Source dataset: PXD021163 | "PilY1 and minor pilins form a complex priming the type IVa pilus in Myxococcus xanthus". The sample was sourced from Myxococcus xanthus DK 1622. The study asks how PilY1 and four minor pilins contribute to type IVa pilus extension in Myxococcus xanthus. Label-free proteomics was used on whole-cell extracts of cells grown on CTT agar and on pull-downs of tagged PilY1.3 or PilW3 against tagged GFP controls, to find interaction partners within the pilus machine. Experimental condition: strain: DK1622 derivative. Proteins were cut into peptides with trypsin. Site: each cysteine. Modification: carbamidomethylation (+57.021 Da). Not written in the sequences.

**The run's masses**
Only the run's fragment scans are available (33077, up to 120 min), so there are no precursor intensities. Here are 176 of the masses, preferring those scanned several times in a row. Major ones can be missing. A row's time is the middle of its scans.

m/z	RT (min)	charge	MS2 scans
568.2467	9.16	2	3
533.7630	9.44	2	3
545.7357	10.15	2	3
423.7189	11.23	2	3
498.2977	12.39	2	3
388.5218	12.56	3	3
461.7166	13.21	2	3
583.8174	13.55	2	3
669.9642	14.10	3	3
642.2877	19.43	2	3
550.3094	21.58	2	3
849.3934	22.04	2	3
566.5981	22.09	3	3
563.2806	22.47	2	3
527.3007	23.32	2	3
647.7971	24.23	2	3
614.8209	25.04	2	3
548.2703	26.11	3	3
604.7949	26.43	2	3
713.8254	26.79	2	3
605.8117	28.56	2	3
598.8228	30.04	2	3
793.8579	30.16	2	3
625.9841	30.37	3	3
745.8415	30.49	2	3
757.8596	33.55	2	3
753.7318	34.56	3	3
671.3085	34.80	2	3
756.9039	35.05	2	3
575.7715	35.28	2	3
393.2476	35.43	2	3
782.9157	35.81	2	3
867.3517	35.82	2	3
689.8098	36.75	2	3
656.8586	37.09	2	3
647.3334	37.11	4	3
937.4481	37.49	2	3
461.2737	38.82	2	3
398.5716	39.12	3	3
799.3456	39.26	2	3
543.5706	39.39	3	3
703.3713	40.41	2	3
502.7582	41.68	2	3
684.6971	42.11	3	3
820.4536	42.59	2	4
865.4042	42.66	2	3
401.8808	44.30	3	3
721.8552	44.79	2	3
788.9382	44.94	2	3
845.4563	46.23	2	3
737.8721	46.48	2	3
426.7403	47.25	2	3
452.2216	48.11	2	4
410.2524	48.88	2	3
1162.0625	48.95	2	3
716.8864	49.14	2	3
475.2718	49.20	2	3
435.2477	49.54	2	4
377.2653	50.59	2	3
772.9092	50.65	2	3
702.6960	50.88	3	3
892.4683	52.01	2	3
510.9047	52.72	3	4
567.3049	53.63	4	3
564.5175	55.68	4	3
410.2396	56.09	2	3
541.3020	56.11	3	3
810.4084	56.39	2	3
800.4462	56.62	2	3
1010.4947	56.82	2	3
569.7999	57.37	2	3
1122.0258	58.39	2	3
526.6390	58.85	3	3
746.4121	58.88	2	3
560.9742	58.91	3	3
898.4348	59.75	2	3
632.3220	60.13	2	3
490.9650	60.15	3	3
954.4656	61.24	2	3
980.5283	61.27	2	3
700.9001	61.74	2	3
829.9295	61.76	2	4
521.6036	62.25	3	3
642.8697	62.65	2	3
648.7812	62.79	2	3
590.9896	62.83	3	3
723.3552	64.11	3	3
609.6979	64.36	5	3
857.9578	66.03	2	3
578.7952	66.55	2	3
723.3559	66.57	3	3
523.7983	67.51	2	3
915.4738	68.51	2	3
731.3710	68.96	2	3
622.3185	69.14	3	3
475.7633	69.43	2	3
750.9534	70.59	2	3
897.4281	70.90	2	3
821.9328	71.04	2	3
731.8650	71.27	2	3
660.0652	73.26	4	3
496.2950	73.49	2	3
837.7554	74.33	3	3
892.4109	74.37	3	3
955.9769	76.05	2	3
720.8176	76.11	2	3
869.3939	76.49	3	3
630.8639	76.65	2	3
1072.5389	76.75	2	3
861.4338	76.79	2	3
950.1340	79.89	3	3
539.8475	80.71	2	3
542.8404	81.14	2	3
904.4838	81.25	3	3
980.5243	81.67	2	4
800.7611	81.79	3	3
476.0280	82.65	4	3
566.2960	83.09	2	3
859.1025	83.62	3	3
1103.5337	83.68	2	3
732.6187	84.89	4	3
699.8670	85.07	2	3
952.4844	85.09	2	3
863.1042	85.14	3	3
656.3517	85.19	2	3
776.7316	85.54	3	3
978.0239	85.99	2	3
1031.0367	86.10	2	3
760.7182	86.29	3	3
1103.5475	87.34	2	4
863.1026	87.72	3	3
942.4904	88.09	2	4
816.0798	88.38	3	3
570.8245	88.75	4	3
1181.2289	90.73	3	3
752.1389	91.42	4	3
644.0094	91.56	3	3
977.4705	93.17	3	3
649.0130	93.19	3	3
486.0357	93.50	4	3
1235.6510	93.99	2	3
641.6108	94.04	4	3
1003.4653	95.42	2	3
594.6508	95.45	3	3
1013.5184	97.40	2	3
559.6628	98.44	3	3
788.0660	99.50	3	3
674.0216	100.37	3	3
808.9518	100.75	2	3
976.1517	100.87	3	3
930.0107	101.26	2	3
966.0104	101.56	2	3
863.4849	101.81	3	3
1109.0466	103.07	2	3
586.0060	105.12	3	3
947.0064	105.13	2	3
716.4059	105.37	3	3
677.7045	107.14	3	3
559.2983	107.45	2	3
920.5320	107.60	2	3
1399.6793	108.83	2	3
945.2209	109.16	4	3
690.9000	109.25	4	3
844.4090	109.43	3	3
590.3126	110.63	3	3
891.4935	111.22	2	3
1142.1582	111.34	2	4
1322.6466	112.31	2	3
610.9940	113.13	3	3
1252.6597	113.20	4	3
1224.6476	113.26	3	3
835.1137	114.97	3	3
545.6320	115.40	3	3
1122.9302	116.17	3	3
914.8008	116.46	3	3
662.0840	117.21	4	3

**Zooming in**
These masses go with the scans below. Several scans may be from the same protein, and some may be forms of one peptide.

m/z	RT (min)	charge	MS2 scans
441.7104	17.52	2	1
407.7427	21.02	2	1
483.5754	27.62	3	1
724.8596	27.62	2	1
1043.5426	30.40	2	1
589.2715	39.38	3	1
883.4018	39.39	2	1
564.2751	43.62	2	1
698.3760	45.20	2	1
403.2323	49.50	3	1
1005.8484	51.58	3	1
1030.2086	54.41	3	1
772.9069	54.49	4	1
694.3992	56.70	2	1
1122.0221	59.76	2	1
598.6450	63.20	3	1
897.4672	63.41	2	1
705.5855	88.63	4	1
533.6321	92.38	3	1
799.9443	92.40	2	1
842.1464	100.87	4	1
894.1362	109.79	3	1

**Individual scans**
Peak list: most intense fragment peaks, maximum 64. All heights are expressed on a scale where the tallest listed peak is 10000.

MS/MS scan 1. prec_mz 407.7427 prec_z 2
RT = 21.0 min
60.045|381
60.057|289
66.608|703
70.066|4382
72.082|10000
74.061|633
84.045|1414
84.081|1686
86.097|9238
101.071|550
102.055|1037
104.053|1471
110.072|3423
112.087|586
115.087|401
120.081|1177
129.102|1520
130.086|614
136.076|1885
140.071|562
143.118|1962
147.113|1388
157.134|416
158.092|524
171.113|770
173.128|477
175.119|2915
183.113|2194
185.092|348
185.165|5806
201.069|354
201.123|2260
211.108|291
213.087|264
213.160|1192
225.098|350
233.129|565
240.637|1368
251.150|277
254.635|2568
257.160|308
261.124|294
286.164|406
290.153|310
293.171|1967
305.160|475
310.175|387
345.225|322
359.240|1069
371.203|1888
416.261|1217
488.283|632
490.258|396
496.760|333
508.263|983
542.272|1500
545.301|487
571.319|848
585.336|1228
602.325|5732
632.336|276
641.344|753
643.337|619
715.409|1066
Ions assigned:
m/z 72.082: Imm-V
m/z 84.045: Imm-E-H2O
m/z 86.097: Imm-L/I
m/z 102.055: Imm-E
m/z 112.087: Imm-R-NH3
m/z 143.118: internal-LG-CO
m/z 158.092: y1-NH3
m/z 171.113: internal-LG
m/z 175.119: y1
m/z 185.165: a2
m/z 213.160: b2
m/z 257.160: y2-NH3
m/z 345.225: y3
m/z 416.261: y4
m/z 545.301: y5
m/z 602.325: y6
m/z 715.409: y7
ID: VLGEAAVR
ID confidence: confident
From: Alpha-1,4-glucan:maltose-1-phosphate maltosyltransferase (glgE, Q1D651)

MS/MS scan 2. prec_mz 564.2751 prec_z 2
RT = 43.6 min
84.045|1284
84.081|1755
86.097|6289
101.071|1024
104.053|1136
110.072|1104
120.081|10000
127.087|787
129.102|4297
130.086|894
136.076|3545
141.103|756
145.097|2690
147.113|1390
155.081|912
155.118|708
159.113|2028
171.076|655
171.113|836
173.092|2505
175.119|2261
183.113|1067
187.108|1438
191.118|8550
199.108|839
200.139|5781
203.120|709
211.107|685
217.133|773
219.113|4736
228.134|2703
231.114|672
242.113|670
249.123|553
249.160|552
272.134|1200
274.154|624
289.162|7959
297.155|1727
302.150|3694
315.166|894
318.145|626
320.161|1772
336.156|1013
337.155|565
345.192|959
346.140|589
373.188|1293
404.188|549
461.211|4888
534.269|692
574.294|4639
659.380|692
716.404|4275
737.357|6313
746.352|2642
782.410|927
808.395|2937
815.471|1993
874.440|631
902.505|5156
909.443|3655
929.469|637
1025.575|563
Ions assigned:
m/z 86.097: Imm-L/I
m/z 120.081: Imm-F
m/z 136.076: Imm-Y
m/z 145.097: internal-TA-CO
m/z 155.081: internal-TA-H2O
m/z 171.113: internal-LG
m/z 173.092: internal-TA
m/z 175.119: y1
m/z 191.118: a2
m/z 219.113: b2
m/z 231.114: internal-FT-H2O
m/z 249.123: internal-FT
m/z 272.134: y2-NH3
m/z 289.162: y2
m/z 302.150: b3-H2O
m/z 318.145: internal-TAY-H2O
m/z 320.161: b3
m/z 336.156: internal-TAY
m/z 373.188: b4-H2O
m/z 404.188: y3
m/z 461.211: y4
m/z 574.294: y5
m/z 737.357: y6
m/z 808.395: y7
m/z 909.443: y8
ID: AFTAYLGDNR
ID confidence: confident
From: S-formylglutathione hydrolase (fghA, Q1CWL7)

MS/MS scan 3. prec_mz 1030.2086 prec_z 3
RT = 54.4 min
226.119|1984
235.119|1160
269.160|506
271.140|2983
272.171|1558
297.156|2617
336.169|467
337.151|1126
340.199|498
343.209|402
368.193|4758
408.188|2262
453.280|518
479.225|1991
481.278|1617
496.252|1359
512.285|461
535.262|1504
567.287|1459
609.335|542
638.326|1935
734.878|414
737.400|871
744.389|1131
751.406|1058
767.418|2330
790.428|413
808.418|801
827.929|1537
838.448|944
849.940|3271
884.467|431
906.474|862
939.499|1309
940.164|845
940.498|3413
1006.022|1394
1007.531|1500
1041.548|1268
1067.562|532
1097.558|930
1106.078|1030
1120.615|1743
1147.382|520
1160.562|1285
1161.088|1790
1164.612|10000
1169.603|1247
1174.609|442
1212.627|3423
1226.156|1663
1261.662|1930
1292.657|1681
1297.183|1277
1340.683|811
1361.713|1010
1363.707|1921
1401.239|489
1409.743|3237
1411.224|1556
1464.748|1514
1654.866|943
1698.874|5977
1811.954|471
Ions assigned:
m/z 226.119: internal-QP
m/z 235.119: internal-PH
m/z 271.140: b3
m/z 272.171: y2
m/z 297.156: internal-AQP
m/z 336.169: internal-PHT
m/z 340.199: a4
m/z 343.209: y3
m/z 368.193: b4
m/z 408.188: b5-NH3
m/z 479.225: b6-NH3
m/z 481.278: internal-PGAAAI
m/z 496.252: b6
m/z 535.262: internal-PHTAQ
m/z 567.287: b7
m/z 638.326: b8
m/z 751.406: b9
m/z 767.418: y7
m/z 838.448: y8
m/z 849.940: y17++
m/z 906.474: y18++
m/z 939.499: y9
m/z 940.164: y30+++
m/z 1006.022: y21++
m/z 1007.531: b11
m/z 1041.548: y22++
m/z 1067.562: y11
m/z 1161.088: y24-NH3++
m/z 1164.612: y12
m/z 1169.603: y24++
m/z 1226.156: y25++
m/z 1261.662: y26++
m/z 1292.657: y13
m/z 1297.183: y27++
m/z 1363.707: y14
m/z 1401.239: y30-NH3++
m/z 1409.743: y30++
m/z 1464.748: y15
m/z 1698.874: y17
m/z 1811.954: y18
ID: AAQPGAAAIQQAGAALPHTAQPGATAPQQAAPR
ID confidence: confident
From: RDD domain-containing protein (MXAN_1131, Q1DD82)

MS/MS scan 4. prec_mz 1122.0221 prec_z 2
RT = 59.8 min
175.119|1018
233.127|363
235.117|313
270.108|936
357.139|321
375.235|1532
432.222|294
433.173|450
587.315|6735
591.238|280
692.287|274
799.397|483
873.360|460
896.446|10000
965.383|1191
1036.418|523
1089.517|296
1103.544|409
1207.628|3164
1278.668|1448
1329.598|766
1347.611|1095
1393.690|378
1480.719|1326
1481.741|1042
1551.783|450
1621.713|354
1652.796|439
Ions assigned:
m/z 175.119: y1
m/z 233.127: a2
m/z 270.108: internal-PGD
m/z 357.139: internal-PGDS
m/z 375.235: y3
m/z 433.173: b4
m/z 587.315: y5
m/z 591.238: b6
m/z 692.287: b7
m/z 799.397: y7
m/z 896.446: y8
m/z 965.383: b10
m/z 1036.418: b11
m/z 1207.628: y11
m/z 1278.668: y12
m/z 1329.598: b14-H2O
m/z 1347.611: b14
m/z 1393.690: y13
m/z 1480.719: y14
m/z 1551.783: y15
m/z 1652.796: y16
ID: YPGDSATASDAPTLPPDPDSLR
ID confidence: confident
From: Membrane protein (MXAN_4134, Q1D4W4)

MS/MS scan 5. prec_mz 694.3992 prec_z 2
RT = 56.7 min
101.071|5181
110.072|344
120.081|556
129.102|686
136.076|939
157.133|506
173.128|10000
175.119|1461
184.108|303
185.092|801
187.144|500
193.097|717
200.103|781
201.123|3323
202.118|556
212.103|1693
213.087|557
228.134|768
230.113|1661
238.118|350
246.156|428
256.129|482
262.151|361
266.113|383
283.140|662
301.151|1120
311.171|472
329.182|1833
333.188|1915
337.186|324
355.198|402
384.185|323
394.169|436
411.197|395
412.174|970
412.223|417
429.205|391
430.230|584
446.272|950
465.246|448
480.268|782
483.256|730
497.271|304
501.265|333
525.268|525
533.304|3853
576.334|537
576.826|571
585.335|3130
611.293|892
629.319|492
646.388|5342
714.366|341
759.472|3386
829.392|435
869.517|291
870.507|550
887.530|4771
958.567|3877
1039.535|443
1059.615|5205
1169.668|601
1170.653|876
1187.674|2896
Ions assigned:
m/z 101.071: Imm-Q
m/z 173.128: a2
m/z 175.119: y1
m/z 200.103: internal-AQ
m/z 201.123: b2
m/z 202.118: internal-QT-CO
m/z 212.103: internal-QT-H2O
m/z 228.134: internal-VQ
m/z 230.113: internal-QT
m/z 246.156: y2
m/z 283.140: internal-QTA-H2O
m/z 301.151: internal-QTA
m/z 311.171: b3-H2O
m/z 329.182: b3
m/z 333.188: y3
m/z 412.223: b4-H2O
m/z 430.230: b4
m/z 446.272: y4
m/z 483.256: b5-H2O
m/z 501.265: b5
m/z 533.304: y5
m/z 585.335: y11-H2O++
m/z 629.319: b6
m/z 646.388: y6
m/z 759.472: y7
m/z 869.517: y8-H2O
m/z 870.507: y8-NH3
m/z 887.530: y8
m/z 958.567: y9
m/z 1059.615: y10
m/z 1169.668: y11-H2O
m/z 1170.653: y11-NH3
m/z 1187.674: y11
ID: TVQTAQILSISAR
ID confidence: confident
From: Phosphohistidine phosphatase SixA (MXAN_5338, Q1D1I5)

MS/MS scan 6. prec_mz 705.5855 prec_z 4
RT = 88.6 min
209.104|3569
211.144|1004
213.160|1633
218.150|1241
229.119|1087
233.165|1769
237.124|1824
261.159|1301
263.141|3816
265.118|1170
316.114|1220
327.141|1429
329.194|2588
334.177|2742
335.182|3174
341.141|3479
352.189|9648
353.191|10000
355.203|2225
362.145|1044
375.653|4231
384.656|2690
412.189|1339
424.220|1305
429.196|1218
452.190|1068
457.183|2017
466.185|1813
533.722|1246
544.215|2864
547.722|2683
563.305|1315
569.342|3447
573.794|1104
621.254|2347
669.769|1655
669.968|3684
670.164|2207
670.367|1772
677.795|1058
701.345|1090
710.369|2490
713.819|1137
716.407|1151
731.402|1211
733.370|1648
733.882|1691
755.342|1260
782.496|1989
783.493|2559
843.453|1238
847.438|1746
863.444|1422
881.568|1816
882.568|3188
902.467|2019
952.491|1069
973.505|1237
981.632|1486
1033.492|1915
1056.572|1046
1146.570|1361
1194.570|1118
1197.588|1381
Ions assigned:
m/z 209.104: b2
m/z 218.150: y2
m/z 341.141: b6++
m/z 355.203: y3
m/z 375.653: b7-H2O++
m/z 384.656: b7++
m/z 424.220: y7++
m/z 457.183: b8-H2O++
m/z 466.185: b8++
m/z 544.215: b5
m/z 547.722: b9++
m/z 563.305: y5
m/z 573.794: y10++
m/z 621.254: b10++
m/z 677.795: b11++
m/z 710.369: y6
m/z 733.370: y13++
m/z 847.438: y7
m/z 863.444: y15++
m/z 1033.492: y9
m/z 1146.570: y10
ID: HAGYDHSYYFIATFLADHFAHHAK
ID confidence: confident
From: S-formylglutathione hydrolase (fghA, Q1CWL7)

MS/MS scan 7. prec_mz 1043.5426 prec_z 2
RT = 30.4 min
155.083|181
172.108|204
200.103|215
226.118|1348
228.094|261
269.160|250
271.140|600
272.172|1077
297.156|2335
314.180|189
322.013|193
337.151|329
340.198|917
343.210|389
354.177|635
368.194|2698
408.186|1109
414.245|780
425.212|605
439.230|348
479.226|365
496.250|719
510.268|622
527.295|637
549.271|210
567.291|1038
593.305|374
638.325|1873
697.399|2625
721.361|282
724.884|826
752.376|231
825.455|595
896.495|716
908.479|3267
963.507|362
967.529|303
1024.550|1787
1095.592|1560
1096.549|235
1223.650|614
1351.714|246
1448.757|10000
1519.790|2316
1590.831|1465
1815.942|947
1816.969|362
Ions assigned:
m/z 155.083: internal-PG
m/z 172.108: internal-AQ-CO
m/z 200.103: internal-AQ
m/z 226.118: internal-QP
m/z 271.140: b3
m/z 272.172: y2
m/z 297.156: internal-AQP
m/z 340.198: a4
m/z 343.210: y3
m/z 354.177: internal-PQQ
m/z 368.194: b4
m/z 408.186: b5-NH3
m/z 414.245: y4
m/z 425.212: b5
m/z 479.226: b6-NH3
m/z 496.250: b6
m/z 549.271: b7-H2O
m/z 567.291: b7
m/z 638.325: b8
m/z 697.399: y7
m/z 724.884: y15++
m/z 825.455: y8
m/z 896.495: y9
m/z 908.479: y20++
m/z 963.507: y21-H2O++
m/z 967.529: y10
m/z 1024.550: y11
m/z 1095.592: y12
m/z 1223.650: y13
m/z 1351.714: y14
m/z 1448.757: y15
m/z 1519.790: y16
m/z 1590.831: y17
m/z 1815.942: y20
ID: AAQPGAAAPQQAGAAQPSVAAPR
ID confidence: confident
From: RDD domain-containing protein (MXAN_1131, Q1DD82)

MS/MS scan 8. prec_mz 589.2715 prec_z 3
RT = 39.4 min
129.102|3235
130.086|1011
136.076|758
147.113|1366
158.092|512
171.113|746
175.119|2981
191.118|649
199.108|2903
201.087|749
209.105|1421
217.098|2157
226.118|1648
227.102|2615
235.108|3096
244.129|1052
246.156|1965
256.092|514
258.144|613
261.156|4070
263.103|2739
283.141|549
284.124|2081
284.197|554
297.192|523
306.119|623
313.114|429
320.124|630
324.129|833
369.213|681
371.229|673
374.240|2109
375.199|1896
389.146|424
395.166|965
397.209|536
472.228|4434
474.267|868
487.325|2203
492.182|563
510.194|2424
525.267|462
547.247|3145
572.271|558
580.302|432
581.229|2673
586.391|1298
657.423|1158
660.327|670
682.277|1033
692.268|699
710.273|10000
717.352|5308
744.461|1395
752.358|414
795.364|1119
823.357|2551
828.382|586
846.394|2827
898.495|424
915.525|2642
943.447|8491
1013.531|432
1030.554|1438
Ions assigned:
m/z 158.092: y1-NH3
m/z 171.113: internal-GL
m/z 175.119: y1
m/z 199.108: internal-PE-CO
m/z 201.087: internal-AE
m/z 209.105: b2
m/z 227.102: internal-PE
m/z 246.156: y2
m/z 284.124: internal-PEG
m/z 306.119: b3-H2O
m/z 324.129: b3
m/z 375.199: y3
m/z 395.166: b4
m/z 397.209: internal-IPEG
m/z 472.228: y9++
m/z 492.182: b5-H2O
m/z 510.194: b5
m/z 547.247: y5
m/z 581.229: b6
m/z 660.327: y6
m/z 682.277: a7
m/z 692.268: b7-H2O
m/z 710.273: b7
m/z 717.352: y7
m/z 795.364: a8
m/z 823.357: b8
m/z 828.382: y8-H2O
m/z 846.394: y8
m/z 943.447: y9
ID: HADADAEIPEGLGDEAR
ID confidence: confident
From: Phosphohistidine phosphatase SixA (MXAN_5338, Q1D1I5)
Probably co-isolated: FDGNSAVLINK, 2+, precursor 589.31. Ions: y1 147.113, y2 261.156, b2 263.103, b3 320.124, y3 374.240, y4 487.325, y5 586.391, y7 744.461, y9 915.525, y10 1030.554

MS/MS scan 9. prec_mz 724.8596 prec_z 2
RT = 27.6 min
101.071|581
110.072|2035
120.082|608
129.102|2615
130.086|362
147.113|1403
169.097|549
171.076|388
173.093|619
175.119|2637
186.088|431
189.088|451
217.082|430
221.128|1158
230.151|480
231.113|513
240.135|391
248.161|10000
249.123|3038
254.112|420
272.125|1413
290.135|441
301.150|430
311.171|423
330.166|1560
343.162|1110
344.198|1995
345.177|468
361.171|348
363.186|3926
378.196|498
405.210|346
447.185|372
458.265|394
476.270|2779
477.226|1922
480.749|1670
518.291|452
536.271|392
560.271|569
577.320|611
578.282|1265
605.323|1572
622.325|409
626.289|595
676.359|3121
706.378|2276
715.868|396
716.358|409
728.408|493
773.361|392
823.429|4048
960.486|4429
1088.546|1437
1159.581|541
Ions assigned:
m/z 101.071: Imm-Q
m/z 110.072: Imm-H
m/z 120.082: Imm-F
m/z 171.076: b2-H2O
m/z 173.093: internal-TA
m/z 175.119: y1
m/z 189.088: b2
m/z 272.125: b3-H2O
m/z 290.135: b3
m/z 301.150: internal-TAQ
m/z 330.166: y6-NH3++
m/z 343.162: b4-H2O
m/z 361.171: b4
m/z 405.210: y3
m/z 480.749: y8++
m/z 518.291: y4
m/z 605.323: y5
m/z 626.289: b6
m/z 676.359: y6
m/z 773.361: b7
m/z 823.429: y7
m/z 960.486: y8
m/z 1088.546: y9
m/z 1159.581: y10
ID: TSTAQHFASLTER
ID confidence: confident
From: Phosphohistidine phosphatase SixA (MXAN_5338, Q1D1I5)

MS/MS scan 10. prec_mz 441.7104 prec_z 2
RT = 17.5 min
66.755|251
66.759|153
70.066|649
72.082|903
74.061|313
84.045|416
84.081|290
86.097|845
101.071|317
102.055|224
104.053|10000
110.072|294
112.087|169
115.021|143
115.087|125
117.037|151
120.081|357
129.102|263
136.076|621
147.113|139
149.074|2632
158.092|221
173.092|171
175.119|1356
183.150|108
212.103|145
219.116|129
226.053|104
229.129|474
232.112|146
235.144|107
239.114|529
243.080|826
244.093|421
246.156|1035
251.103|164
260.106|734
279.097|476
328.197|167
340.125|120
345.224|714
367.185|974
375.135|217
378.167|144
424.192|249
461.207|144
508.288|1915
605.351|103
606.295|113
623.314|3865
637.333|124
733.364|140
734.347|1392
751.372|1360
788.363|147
Ions assigned:
m/z 72.082: Imm-V
m/z 84.045: Imm-Q-NH3
m/z 101.071: Imm-Q
m/z 104.053: Imm-M
m/z 112.087: Imm-R-NH3
m/z 136.076: Imm-Y
m/z 158.092: y1-NH3
m/z 175.119: y1
m/z 229.129: y2-NH3
m/z 232.112: a2
m/z 243.080: b2-NH3
m/z 244.093: internal-QD
m/z 246.156: y2
m/z 251.103: internal-DY-CO
m/z 260.106: b2
m/z 279.097: internal-DY
m/z 328.197: y3-NH3
m/z 345.224: y3
m/z 367.185: y6-H2O++
m/z 375.135: b3
m/z 378.167: internal-DYV
m/z 508.288: y4
m/z 623.314: y5
m/z 733.364: y6-H2O
m/z 734.347: y6-NH3
m/z 751.372: y6
ID: MQDYVAR
ID confidence: confident
From: S-formylglutathione hydrolase (fghA, Q1CWL7)

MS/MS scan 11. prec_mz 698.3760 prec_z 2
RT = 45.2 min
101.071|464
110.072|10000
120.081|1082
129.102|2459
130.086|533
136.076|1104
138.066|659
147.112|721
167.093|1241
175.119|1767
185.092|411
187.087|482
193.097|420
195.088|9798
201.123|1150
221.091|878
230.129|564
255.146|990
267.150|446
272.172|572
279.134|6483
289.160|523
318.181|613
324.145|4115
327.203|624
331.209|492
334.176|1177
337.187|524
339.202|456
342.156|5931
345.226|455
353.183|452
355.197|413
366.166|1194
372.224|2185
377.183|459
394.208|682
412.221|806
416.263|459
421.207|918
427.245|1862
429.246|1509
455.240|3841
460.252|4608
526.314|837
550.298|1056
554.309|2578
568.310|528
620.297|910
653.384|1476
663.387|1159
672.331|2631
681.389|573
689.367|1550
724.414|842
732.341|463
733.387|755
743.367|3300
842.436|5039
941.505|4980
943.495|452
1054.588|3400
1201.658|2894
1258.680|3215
Ions assigned:
m/z 110.072: Imm-H
m/z 120.081: Imm-F
m/z 167.093: a2
m/z 175.119: y1
m/z 185.092: internal-SP
m/z 195.088: b2
m/z 255.146: y2-NH3
m/z 272.172: y2
m/z 318.181: internal-GFI
m/z 324.145: b3-H2O
m/z 342.156: b3
m/z 427.245: a4
m/z 455.240: b4
m/z 460.252: y4
m/z 526.314: a5
m/z 554.309: b5
m/z 672.331: y6
m/z 689.367: prec-H2O++
m/z 724.414: b7
m/z 743.367: y7
m/z 842.436: y8
m/z 941.505: y9
m/z 1054.588: y10
m/z 1201.658: y11
m/z 1258.680: y12
ID: HGFIVVAPDTSPR
ID confidence: confident
From: S-formylglutathione hydrolase (fghA, Q1CWL7)

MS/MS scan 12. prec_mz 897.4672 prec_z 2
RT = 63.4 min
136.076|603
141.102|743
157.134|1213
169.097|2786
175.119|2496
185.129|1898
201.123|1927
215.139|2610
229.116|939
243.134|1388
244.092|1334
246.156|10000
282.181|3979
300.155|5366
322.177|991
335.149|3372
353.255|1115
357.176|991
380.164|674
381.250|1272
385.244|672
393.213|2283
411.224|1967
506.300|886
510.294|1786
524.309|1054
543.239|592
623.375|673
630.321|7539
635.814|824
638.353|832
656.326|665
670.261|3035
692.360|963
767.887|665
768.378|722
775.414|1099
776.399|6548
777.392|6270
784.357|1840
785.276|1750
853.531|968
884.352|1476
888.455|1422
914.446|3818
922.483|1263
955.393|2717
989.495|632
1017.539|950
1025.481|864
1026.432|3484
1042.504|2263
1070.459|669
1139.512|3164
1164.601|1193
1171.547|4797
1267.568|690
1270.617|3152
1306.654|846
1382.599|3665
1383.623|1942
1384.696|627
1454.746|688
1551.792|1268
Ions assigned:
m/z 141.102: internal-PA-CO
m/z 157.134: internal-AL-CO
m/z 169.097: internal-PA
m/z 175.119: y1
m/z 185.129: internal-AL
m/z 201.123: internal-VE-CO
m/z 215.139: a2
m/z 229.116: internal-VE
m/z 243.134: b2
m/z 246.156: y2
m/z 282.181: internal-LPA
m/z 322.177: b3-H2O
m/z 357.176: internal-VEQ
m/z 381.250: internal-PALV
m/z 393.213: b4-H2O
m/z 411.224: b4
m/z 506.300: b5-H2O
m/z 510.294: internal-PALVE
m/z 524.309: b5
m/z 623.375: b6
m/z 630.321: y6
m/z 635.814: y11++
m/z 638.353: internal-PALVEQ
m/z 692.360: y12++
m/z 767.887: y14-NH3++
m/z 776.399: y14++
m/z 777.392: y7
m/z 888.455: prec-H2O++
m/z 914.446: y8
m/z 1017.539: b9
m/z 1025.481: y9-NH3
m/z 1042.504: y9
m/z 1164.601: b10
m/z 1171.547: y10
m/z 1270.617: y11
m/z 1454.746: y13
m/z 1551.792: y14
ID: ELPALVEQHFPATDAR
ID confidence: confident
From: S-formylglutathione hydrolase (fghA, Q1CWL7)

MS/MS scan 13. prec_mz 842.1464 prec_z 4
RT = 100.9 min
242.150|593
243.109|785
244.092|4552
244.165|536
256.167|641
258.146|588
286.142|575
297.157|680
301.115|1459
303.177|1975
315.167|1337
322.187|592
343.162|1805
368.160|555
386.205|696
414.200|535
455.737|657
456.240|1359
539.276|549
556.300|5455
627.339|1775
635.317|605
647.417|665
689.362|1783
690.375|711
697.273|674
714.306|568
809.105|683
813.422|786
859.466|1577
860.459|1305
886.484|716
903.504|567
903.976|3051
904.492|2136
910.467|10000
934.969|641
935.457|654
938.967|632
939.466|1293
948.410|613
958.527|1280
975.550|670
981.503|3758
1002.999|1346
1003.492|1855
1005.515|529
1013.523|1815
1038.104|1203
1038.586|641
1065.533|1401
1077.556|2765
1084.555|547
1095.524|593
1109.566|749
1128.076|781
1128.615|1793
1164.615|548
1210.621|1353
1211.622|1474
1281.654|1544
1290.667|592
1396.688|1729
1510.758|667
Ions assigned:
m/z 242.150: internal-AVA
m/z 243.109: internal-GQG
m/z 244.092: b3
m/z 286.142: internal-DAV
m/z 297.157: internal-QAP
m/z 301.115: internal-AND
m/z 315.167: a4
m/z 322.187: y2
m/z 343.162: b4
m/z 368.160: internal-GFY
m/z 386.205: a5
m/z 414.200: b5
m/z 455.737: y7++
m/z 539.276: y4-NH3
m/z 556.300: y4
m/z 627.339: y5
m/z 697.273: b8-NH3
m/z 714.306: b8
m/z 813.422: y6
m/z 910.467: y7
m/z 938.967: y16++
m/z 939.466: y16++ isotope
m/z 948.410: b10
m/z 981.503: y8
m/z 1002.999: y18++
m/z 1003.492: y18++ isotope
m/z 1095.524: y20++
m/z 1109.566: y9
m/z 1210.621: y10
m/z 1211.622: y10 isotope
m/z 1281.654: y11
m/z 1396.688: y12
ID: GDAVANDAAYDLGQGAGFYLDATQAPWAPHFR
ID confidence: confident
From: S-formylglutathione hydrolase (fghA, Q1CWL7)

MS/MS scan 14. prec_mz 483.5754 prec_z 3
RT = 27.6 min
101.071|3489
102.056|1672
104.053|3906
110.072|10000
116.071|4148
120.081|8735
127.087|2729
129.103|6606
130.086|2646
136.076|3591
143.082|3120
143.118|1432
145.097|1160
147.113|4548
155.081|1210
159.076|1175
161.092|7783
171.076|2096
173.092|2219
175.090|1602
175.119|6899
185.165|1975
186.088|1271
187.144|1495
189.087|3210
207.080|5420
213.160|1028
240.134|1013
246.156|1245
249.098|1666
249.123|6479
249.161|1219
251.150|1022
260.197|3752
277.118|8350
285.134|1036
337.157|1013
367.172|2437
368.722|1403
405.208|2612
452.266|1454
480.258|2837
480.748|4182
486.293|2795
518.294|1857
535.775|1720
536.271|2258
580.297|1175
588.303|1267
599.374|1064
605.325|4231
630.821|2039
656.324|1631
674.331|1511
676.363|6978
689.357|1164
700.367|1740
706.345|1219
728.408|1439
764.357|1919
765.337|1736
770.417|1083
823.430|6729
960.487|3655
The same neutral mass as scan 9, in a different charge state and at about the same time. The peaks in common include that scan's y1, y3, y4, y5, y6, y7, y8 and y8++.
Ions assigned:
m/z 101.071: Imm-Q
m/z 102.056: Imm-E
m/z 110.072: Imm-H
m/z 120.081: Imm-F
m/z 145.097: internal-TA-CO
m/z 155.081: internal-TA-H2O
m/z 159.076: internal-AS
m/z 161.092: a2
m/z 171.076: b2-H2O
m/z 173.092: internal-TA
m/z 175.119: y1
m/z 189.087: b2
m/z 285.134: internal-HF
m/z 405.208: y3
m/z 480.748: y8++
m/z 518.294: y4
m/z 535.775: y9-H2O++
m/z 580.297: y10++
m/z 588.303: y5-NH3
m/z 605.325: y5
m/z 630.821: y11++
m/z 674.331: y12++
m/z 676.363: y6
m/z 823.430: y7
m/z 960.487: y8
ID: TSTAQHFASLTER
ID confidence: confident
From: Phosphohistidine phosphatase SixA (MXAN_5338, Q1D1I5)

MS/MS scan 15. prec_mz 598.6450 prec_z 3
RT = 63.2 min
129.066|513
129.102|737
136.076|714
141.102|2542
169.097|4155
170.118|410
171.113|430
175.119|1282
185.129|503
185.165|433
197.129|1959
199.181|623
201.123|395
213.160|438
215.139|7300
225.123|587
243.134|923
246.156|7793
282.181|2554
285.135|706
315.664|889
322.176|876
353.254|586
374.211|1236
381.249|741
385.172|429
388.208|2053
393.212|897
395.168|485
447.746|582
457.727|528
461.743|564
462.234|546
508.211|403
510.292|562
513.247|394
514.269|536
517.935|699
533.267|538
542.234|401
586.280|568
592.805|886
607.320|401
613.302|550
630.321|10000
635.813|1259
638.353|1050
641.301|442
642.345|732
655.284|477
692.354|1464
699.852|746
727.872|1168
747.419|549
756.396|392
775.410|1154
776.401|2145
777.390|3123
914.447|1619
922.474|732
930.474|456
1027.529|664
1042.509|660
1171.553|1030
Same neutral mass as scan 12, at another charge and at about the same time. Shared peaks include scan 12's y6, y7, y8, y9, y10, y11++, y12++ and y14++.
Ions assigned:
m/z 141.102: internal-PA-CO
m/z 169.097: internal-PA
m/z 175.119: y1
m/z 185.129: internal-AL
m/z 185.165: internal-LV-CO
m/z 213.160: internal-LV
m/z 215.139: a2
m/z 225.123: b2-H2O
m/z 243.134: b2
m/z 246.156: y2
m/z 282.181: internal-LPA
m/z 285.135: internal-HF
m/z 315.664: y6++
m/z 322.176: b3-H2O
m/z 381.249: internal-PALV
m/z 385.172: internal-PATD
m/z 393.212: b4-H2O
m/z 395.168: internal-EQH
m/z 457.727: y8++
m/z 462.234: y4
m/z 510.292: internal-PALVE
m/z 513.247: y9-NH3++
m/z 517.935: y14+++
m/z 533.267: y5
m/z 542.234: internal-EQHF
m/z 586.280: y10++
m/z 630.321: y6
m/z 635.813: y11++
m/z 638.353: internal-PALVEQ
m/z 692.354: y12++
m/z 727.872: y13++
m/z 776.401: y14++
m/z 777.390: y7
m/z 914.447: y8
m/z 1042.509: y9
m/z 1171.553: y10
ID: ELPALVEQHFPATDAR
ID confidence: confident
From: S-formylglutathione hydrolase (fghA, Q1CWL7)

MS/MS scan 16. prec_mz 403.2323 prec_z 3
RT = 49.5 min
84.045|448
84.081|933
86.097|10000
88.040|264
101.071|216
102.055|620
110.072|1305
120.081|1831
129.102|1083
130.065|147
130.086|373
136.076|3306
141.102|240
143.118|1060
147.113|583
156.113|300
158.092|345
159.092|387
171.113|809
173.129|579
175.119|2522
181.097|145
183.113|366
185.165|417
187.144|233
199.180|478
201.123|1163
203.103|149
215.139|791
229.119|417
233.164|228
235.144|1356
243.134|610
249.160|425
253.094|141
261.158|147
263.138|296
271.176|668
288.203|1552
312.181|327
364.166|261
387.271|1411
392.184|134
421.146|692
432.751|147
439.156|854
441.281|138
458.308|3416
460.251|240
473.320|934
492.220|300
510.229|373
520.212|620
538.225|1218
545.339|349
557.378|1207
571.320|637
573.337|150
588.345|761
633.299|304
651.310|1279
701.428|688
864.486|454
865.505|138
Ions assigned:
m/z 84.045: Imm-E-H2O
m/z 86.097: Imm-L/I
m/z 88.040: Imm-D
m/z 102.055: a1
m/z 110.072: Imm-H
m/z 143.118: internal-VA-CO
m/z 158.092: y1-NH3
m/z 171.113: internal-VA
m/z 175.119: y1
m/z 253.094: internal-HD
m/z 271.176: y2-NH3
m/z 288.203: y2
m/z 387.271: y3
m/z 421.146: b4-H2O
m/z 439.156: b4
m/z 441.281: y4-NH3
m/z 458.308: y4
m/z 510.229: a5
m/z 520.212: b5-H2O
m/z 538.225: b5
m/z 557.378: y5
m/z 633.299: b6-H2O
m/z 651.310: b6
ID: EGHDVLVAVIR
ID confidence: confident
From: Alpha-1,4-glucan:maltose-1-phosphate maltosyltransferase (glgE, Q1D651)

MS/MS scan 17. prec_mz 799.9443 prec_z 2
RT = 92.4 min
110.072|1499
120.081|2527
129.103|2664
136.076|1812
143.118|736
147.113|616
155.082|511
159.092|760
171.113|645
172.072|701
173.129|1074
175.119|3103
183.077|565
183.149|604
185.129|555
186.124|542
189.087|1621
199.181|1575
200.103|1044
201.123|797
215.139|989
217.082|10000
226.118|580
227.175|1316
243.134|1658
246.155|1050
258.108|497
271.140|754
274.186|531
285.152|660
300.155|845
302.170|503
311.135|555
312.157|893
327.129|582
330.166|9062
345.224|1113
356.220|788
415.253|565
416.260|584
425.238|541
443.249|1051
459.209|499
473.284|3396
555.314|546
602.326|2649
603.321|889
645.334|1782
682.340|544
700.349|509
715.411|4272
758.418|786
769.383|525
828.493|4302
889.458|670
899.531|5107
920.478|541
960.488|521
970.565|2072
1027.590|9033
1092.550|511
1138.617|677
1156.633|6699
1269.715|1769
Ions assigned:
m/z 143.118: internal-AV-CO
m/z 171.113: internal-AV
m/z 175.119: y1
m/z 185.129: internal-AL
m/z 189.087: a2
m/z 199.181: internal-LL-CO
m/z 200.103: internal-GAA
m/z 215.139: internal-EL-CO
m/z 217.082: b2
m/z 227.175: internal-LL
m/z 243.134: internal-EL
m/z 246.155: y2
m/z 258.108: internal-EGA
m/z 300.155: internal-LEG
m/z 302.170: a3
m/z 312.157: b3-H2O
m/z 330.166: b3
m/z 345.224: y3
m/z 356.220: internal-ELL
m/z 415.253: a4
m/z 416.260: y4
m/z 425.238: b4-H2O
m/z 443.249: b4
m/z 473.284: y5
m/z 602.326: y6
m/z 682.340: b7-H2O
m/z 700.349: b7
m/z 715.411: y7
m/z 828.493: y8
m/z 899.531: y9
m/z 970.565: y10
m/z 1027.590: y11
m/z 1138.617: y12-H2O
m/z 1156.633: y12
m/z 1269.715: y13
ID: SELLEGAALLEGAVAR
ID confidence: confident
From: Alpha-1,4-glucan:maltose-1-phosphate maltosyltransferase (glgE, Q1D651)
Probably co-isolated: GNVQPDNILLVCDAMIGQDAVR, 3+, precursor 800.06. Ions: b2 172.072, b3 271.140, y2 274.186, y6 645.334, y7 758.418, y8 889.458, y9 960.488

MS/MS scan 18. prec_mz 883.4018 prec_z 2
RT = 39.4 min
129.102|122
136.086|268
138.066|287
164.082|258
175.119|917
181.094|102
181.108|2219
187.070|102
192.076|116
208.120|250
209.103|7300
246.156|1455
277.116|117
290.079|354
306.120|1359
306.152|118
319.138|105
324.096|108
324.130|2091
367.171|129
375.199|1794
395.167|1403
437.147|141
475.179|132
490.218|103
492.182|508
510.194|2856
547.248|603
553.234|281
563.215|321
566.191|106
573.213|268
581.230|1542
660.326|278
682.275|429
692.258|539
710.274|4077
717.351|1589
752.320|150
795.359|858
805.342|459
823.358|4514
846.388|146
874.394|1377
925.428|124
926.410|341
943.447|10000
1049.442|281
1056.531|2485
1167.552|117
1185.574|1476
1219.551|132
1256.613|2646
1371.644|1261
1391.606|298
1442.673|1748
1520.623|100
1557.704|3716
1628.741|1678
The same neutral mass as scan 8, in a different charge state and at about the same time. Recurring here: scan 8's y1, y2, y3, y5, y6, y7, y8 and y9.
Ions assigned:
m/z 175.119: y1
m/z 181.108: a2
m/z 187.070: internal-AD
m/z 209.103: b2
m/z 246.156: y2
m/z 306.120: b3-H2O
m/z 324.130: b3
m/z 367.171: a4
m/z 375.199: y3
m/z 395.167: b4
m/z 492.182: b5-H2O
m/z 510.194: b5
m/z 547.248: y5
m/z 553.234: a6
m/z 563.215: b6-H2O
m/z 581.230: b6
m/z 660.326: y6
m/z 682.275: a7
m/z 692.258: b7-H2O
m/z 710.274: b7
m/z 717.351: y7
m/z 795.359: a8
m/z 805.342: b8-H2O
m/z 823.358: b8
m/z 846.388: y8
m/z 874.394: prec-H2O++
m/z 925.428: y9-H2O
m/z 943.447: y9
m/z 1056.531: y10
m/z 1185.574: y11
m/z 1219.551: b12
m/z 1256.613: y12
m/z 1371.644: y13
m/z 1391.606: b14
m/z 1442.673: y14
m/z 1557.704: y15
m/z 1628.741: y16
ID: HADADAEIPEGLGDEAR
ID confidence: confident
From: Phosphohistidine phosphatase SixA (MXAN_5338, Q1D1I5)

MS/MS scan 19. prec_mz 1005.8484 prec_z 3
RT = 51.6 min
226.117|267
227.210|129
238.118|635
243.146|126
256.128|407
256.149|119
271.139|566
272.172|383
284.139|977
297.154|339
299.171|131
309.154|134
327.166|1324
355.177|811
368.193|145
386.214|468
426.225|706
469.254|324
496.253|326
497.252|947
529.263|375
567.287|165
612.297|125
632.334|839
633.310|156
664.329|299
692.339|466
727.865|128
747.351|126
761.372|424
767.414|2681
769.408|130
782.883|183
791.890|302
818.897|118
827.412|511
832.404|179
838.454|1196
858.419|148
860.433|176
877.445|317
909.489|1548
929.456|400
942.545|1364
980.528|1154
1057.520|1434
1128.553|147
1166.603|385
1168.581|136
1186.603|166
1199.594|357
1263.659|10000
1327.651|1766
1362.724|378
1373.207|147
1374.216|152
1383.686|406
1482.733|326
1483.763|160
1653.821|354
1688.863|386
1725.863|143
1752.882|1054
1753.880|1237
Ions assigned:
m/z 226.117: internal-QP
m/z 238.118: internal-PSA-H2O
m/z 243.146: a3
m/z 256.128: internal-PSA
m/z 271.139: b3
m/z 272.172: y2
m/z 284.139: internal-PW
m/z 297.154: internal-AQP
m/z 327.166: internal-PSAA
m/z 355.177: internal-PWA
m/z 368.193: b4
m/z 496.253: b6
m/z 497.252: internal-PWAAA
m/z 529.263: b12++
m/z 567.287: b7
m/z 632.334: y12++
m/z 767.414: y7
m/z 782.883: b18-H2O++
m/z 791.890: b18++
m/z 818.897: b19-NH3++
m/z 827.412: b19++
m/z 838.454: y8
m/z 909.489: y9
m/z 929.456: b10
m/z 980.528: y10
m/z 1057.520: b12
m/z 1128.553: b13
m/z 1166.603: y11
m/z 1199.594: b14
m/z 1263.659: y12
m/z 1327.651: b15
m/z 1362.724: y13
m/z 1373.207: y29++
m/z 1653.821: b19
m/z 1688.863: y17
m/z 1752.882: b20
m/z 1753.880: b20 isotope
ID: AAQPGAAPHQAGAAQPSAAVPWAAAPQQAAPR
ID confidence: confident
From: RDD domain-containing protein (MXAN_1131, Q1DD82)

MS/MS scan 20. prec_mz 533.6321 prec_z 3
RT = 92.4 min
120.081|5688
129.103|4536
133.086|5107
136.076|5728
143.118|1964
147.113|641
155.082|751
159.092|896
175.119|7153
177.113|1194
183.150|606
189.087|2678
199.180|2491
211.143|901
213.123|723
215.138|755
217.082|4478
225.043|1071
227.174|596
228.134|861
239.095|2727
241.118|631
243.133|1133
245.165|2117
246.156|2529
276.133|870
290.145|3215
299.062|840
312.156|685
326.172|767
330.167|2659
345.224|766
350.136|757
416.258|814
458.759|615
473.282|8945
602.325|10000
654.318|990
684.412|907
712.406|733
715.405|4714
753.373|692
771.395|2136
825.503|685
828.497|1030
Same neutral mass as scan 17, in a different charge state and at about the same time. Recurring here: that scan's y1, y2, y3, y4, y5, y6, y7 and y8.
Ions assigned:
m/z 175.119: y1
m/z 189.087: a2
m/z 199.180: internal-LL-CO
m/z 215.138: internal-EL-CO
m/z 217.082: b2
m/z 227.174: internal-LL
m/z 228.134: internal-GAV
m/z 243.133: internal-EL
m/z 246.156: y2
m/z 312.156: b3-H2O
m/z 330.167: b3
m/z 345.224: y3
m/z 416.258: y4
m/z 473.282: y5
m/z 602.325: y6
m/z 715.405: y7
m/z 753.373: b8-H2O
m/z 771.395: b8
m/z 828.497: y8
ID: SELLEGAALLEGAVAR
ID confidence: confident
From: Alpha-1,4-glucan:maltose-1-phosphate maltosyltransferase (glgE, Q1D651)

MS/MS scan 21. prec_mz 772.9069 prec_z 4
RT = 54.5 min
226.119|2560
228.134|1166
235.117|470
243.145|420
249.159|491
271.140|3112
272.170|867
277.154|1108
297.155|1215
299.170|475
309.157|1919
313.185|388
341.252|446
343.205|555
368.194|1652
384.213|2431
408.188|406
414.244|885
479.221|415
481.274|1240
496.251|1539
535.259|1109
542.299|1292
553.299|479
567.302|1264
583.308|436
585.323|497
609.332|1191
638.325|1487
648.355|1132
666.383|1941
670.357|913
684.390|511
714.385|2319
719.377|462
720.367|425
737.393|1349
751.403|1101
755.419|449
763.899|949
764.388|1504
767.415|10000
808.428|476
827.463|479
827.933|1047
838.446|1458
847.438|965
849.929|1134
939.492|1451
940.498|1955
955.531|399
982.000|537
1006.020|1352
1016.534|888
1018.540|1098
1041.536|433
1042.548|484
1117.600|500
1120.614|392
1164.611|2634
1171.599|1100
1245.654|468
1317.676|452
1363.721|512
The same neutral mass as scan 3, in a different charge state and at about the same time. Shared peaks include scan 3's y7, y8, y9, y12, y14, y17++, y21++ and y22++.
Ions assigned:
m/z 226.119: internal-QP
m/z 235.117: internal-PH
m/z 243.145: a3
m/z 271.140: b3
m/z 272.170: y2
m/z 297.155: internal-AQP
m/z 313.185: internal-AIQ
m/z 343.205: y3
m/z 368.194: b4
m/z 384.213: y7++
m/z 408.188: b5-NH3
m/z 414.244: y4
m/z 479.221: b6-NH3
m/z 481.274: internal-PGAAAI
m/z 496.251: b6
m/z 535.259: internal-PHTAQ
m/z 542.299: y5
m/z 638.325: b8
m/z 670.357: y6
m/z 737.393: y23+++
m/z 751.403: b9
m/z 767.415: y7
m/z 838.446: y8
m/z 849.929: y17++
m/z 939.492: y9
m/z 1006.020: y21++
m/z 1041.536: y22++
m/z 1164.611: y12
m/z 1363.721: y14
ID: AAQPGAAAIQQAGAALPHTAQPGATAPQQAAPR
ID confidence: confident
From: RDD domain-containing protein (MXAN_1131, Q1DD82)

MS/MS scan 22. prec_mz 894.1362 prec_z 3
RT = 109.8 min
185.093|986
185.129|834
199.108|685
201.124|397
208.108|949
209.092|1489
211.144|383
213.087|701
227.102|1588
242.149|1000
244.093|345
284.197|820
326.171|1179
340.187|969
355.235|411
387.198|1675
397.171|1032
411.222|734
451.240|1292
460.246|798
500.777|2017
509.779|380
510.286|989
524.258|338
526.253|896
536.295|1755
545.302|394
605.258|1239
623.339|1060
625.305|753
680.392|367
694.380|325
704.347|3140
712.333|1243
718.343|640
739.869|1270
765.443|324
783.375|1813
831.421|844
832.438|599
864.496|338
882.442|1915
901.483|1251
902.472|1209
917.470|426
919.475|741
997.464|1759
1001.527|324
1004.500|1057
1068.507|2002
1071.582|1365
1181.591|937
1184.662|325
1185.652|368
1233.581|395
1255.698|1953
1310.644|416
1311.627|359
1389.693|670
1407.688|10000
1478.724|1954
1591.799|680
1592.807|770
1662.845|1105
Ions assigned:
m/z 185.093: internal-PS
m/z 185.129: internal-LA
m/z 199.108: internal-PE-CO
m/z 208.108: b2-H2O
m/z 209.092: b2-NH3
m/z 213.087: internal-PD
m/z 227.102: internal-PE
m/z 242.149: internal-AVA
m/z 284.197: internal-LAV
m/z 326.171: internal-PDL
m/z 340.187: internal-PEL
m/z 355.235: internal-LAVA
m/z 387.198: y3
m/z 397.171: internal-PSPD
m/z 411.222: internal-LAPE
m/z 524.258: y4
m/z 526.253: internal-PELAD
m/z 605.258: b6-NH3
m/z 623.339: internal-PSPDLL
m/z 625.305: y5
m/z 704.347: y13++
m/z 712.333: y6
m/z 718.343: b7-NH3
m/z 739.869: y14++
m/z 783.375: y7
m/z 831.421: b8-NH3
m/z 882.442: y8
m/z 901.483: b9-H2O
m/z 997.464: y9
m/z 1001.527: b10-NH3
m/z 1068.507: y10
m/z 1071.582: b11-H2O
m/z 1181.591: y11
m/z 1184.662: b12-H2O
m/z 1185.652: b12-NH3
m/z 1255.698: b13-H2O
m/z 1310.644: y12
m/z 1407.688: y13
m/z 1478.724: y14
m/z 1591.799: y15
m/z 1592.807: y15 isotope
m/z 1662.845: y16
ID: QPPSPDLLAVALAPELADVASTHPDR
ID confidence: confident
From: Alpha-1,4-glucan:maltose-1-phosphate maltosyltransferase (glgE, Q1D651)

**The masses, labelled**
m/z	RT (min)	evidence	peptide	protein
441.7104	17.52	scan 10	MQDYVAR	fghA
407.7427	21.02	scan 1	VLGEAAVR	glgE
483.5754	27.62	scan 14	TSTAQHFASLTER	Phosphohistidine phosphatase SixA (Q1D1I5)
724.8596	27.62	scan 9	TSTAQHFASLTER	Phosphohistidine phosphatase SixA (Q1D1I5)
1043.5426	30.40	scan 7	AAQPGAAAPQQAGAAQPSVAAPR	RDD domain-containing protein (Q1DD82)
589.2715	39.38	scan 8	HADADAEIPEGLGDEAR	Phosphohistidine phosphatase SixA (Q1D1I5)
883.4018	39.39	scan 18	HADADAEIPEGLGDEAR	Phosphohistidine phosphatase SixA (Q1D1I5)
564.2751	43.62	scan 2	AFTAYLGDNR	fghA
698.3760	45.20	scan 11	HGFIVVAPDTSPR	fghA
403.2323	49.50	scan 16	EGHDVLVAVIR	glgE
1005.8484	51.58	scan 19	AAQPGAAPHQAGAAQPSAAVPWAAAPQQAAPR	RDD domain-containing protein (Q1DD82)
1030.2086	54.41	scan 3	AAQPGAAAIQQAGAALPHTAQPGATAPQQAAPR	RDD domain-containing protein (Q1DD82)
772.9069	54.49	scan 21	AAQPGAAAIQQAGAALPHTAQPGATAPQQAAPR	RDD domain-containing protein (Q1DD82)
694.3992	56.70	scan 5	TVQTAQILSISAR	Phosphohistidine phosphatase SixA (Q1D1I5)
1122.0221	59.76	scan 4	YPGDSATASDAPTLPPDPDSLR	Membrane protein (Q1D4W4)
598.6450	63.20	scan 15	ELPALVEQHFPATDAR	fghA
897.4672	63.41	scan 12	ELPALVEQHFPATDAR	fghA
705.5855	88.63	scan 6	HAGYDHSYYFIATFLADHFAHHAK	fghA
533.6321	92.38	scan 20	SELLEGAALLEGAVAR	glgE
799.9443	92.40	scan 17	SELLEGAALLEGAVAR	glgE
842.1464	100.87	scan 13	GDAVANDAAYDLGQGAGFYLDATQAPWAPHFR	fghA
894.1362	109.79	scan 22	QPPSPDLLAVALAPELADVASTHPDR	glgE

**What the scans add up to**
- Scans 1, 16, 17, 20 and 22: 4 peptides of Alpha-1,4-glucan:maltose-1-phosphate maltosyltransferase (glgE, Q1D651). These scans cover residues 41-51, 119-134, 146-153 and 156-181 of its 665 residues.
- Scans 2, 6, 10, 11, 12, 13 and 15: 6 peptides of S-formylglutathione hydrolase (fghA, Q1CWL7). These scans cover residues 73-140, 184-193 and 250-273 of its 283 residues.
- Scans 3, 7, 19 and 21: 3 peptides of RDD domain-containing protein (MXAN_1131, Q1DD82). These scans cover residues 124-178 and 218-250 of its 570 residues.
- Scans 5, 8, 9, 14 and 18: 3 peptides of Phosphohistidine phosphatase SixA (MXAN_5338, Q1D1I5). These scans cover residues 8-24, 32-44 and 59-71 of its 165 residues.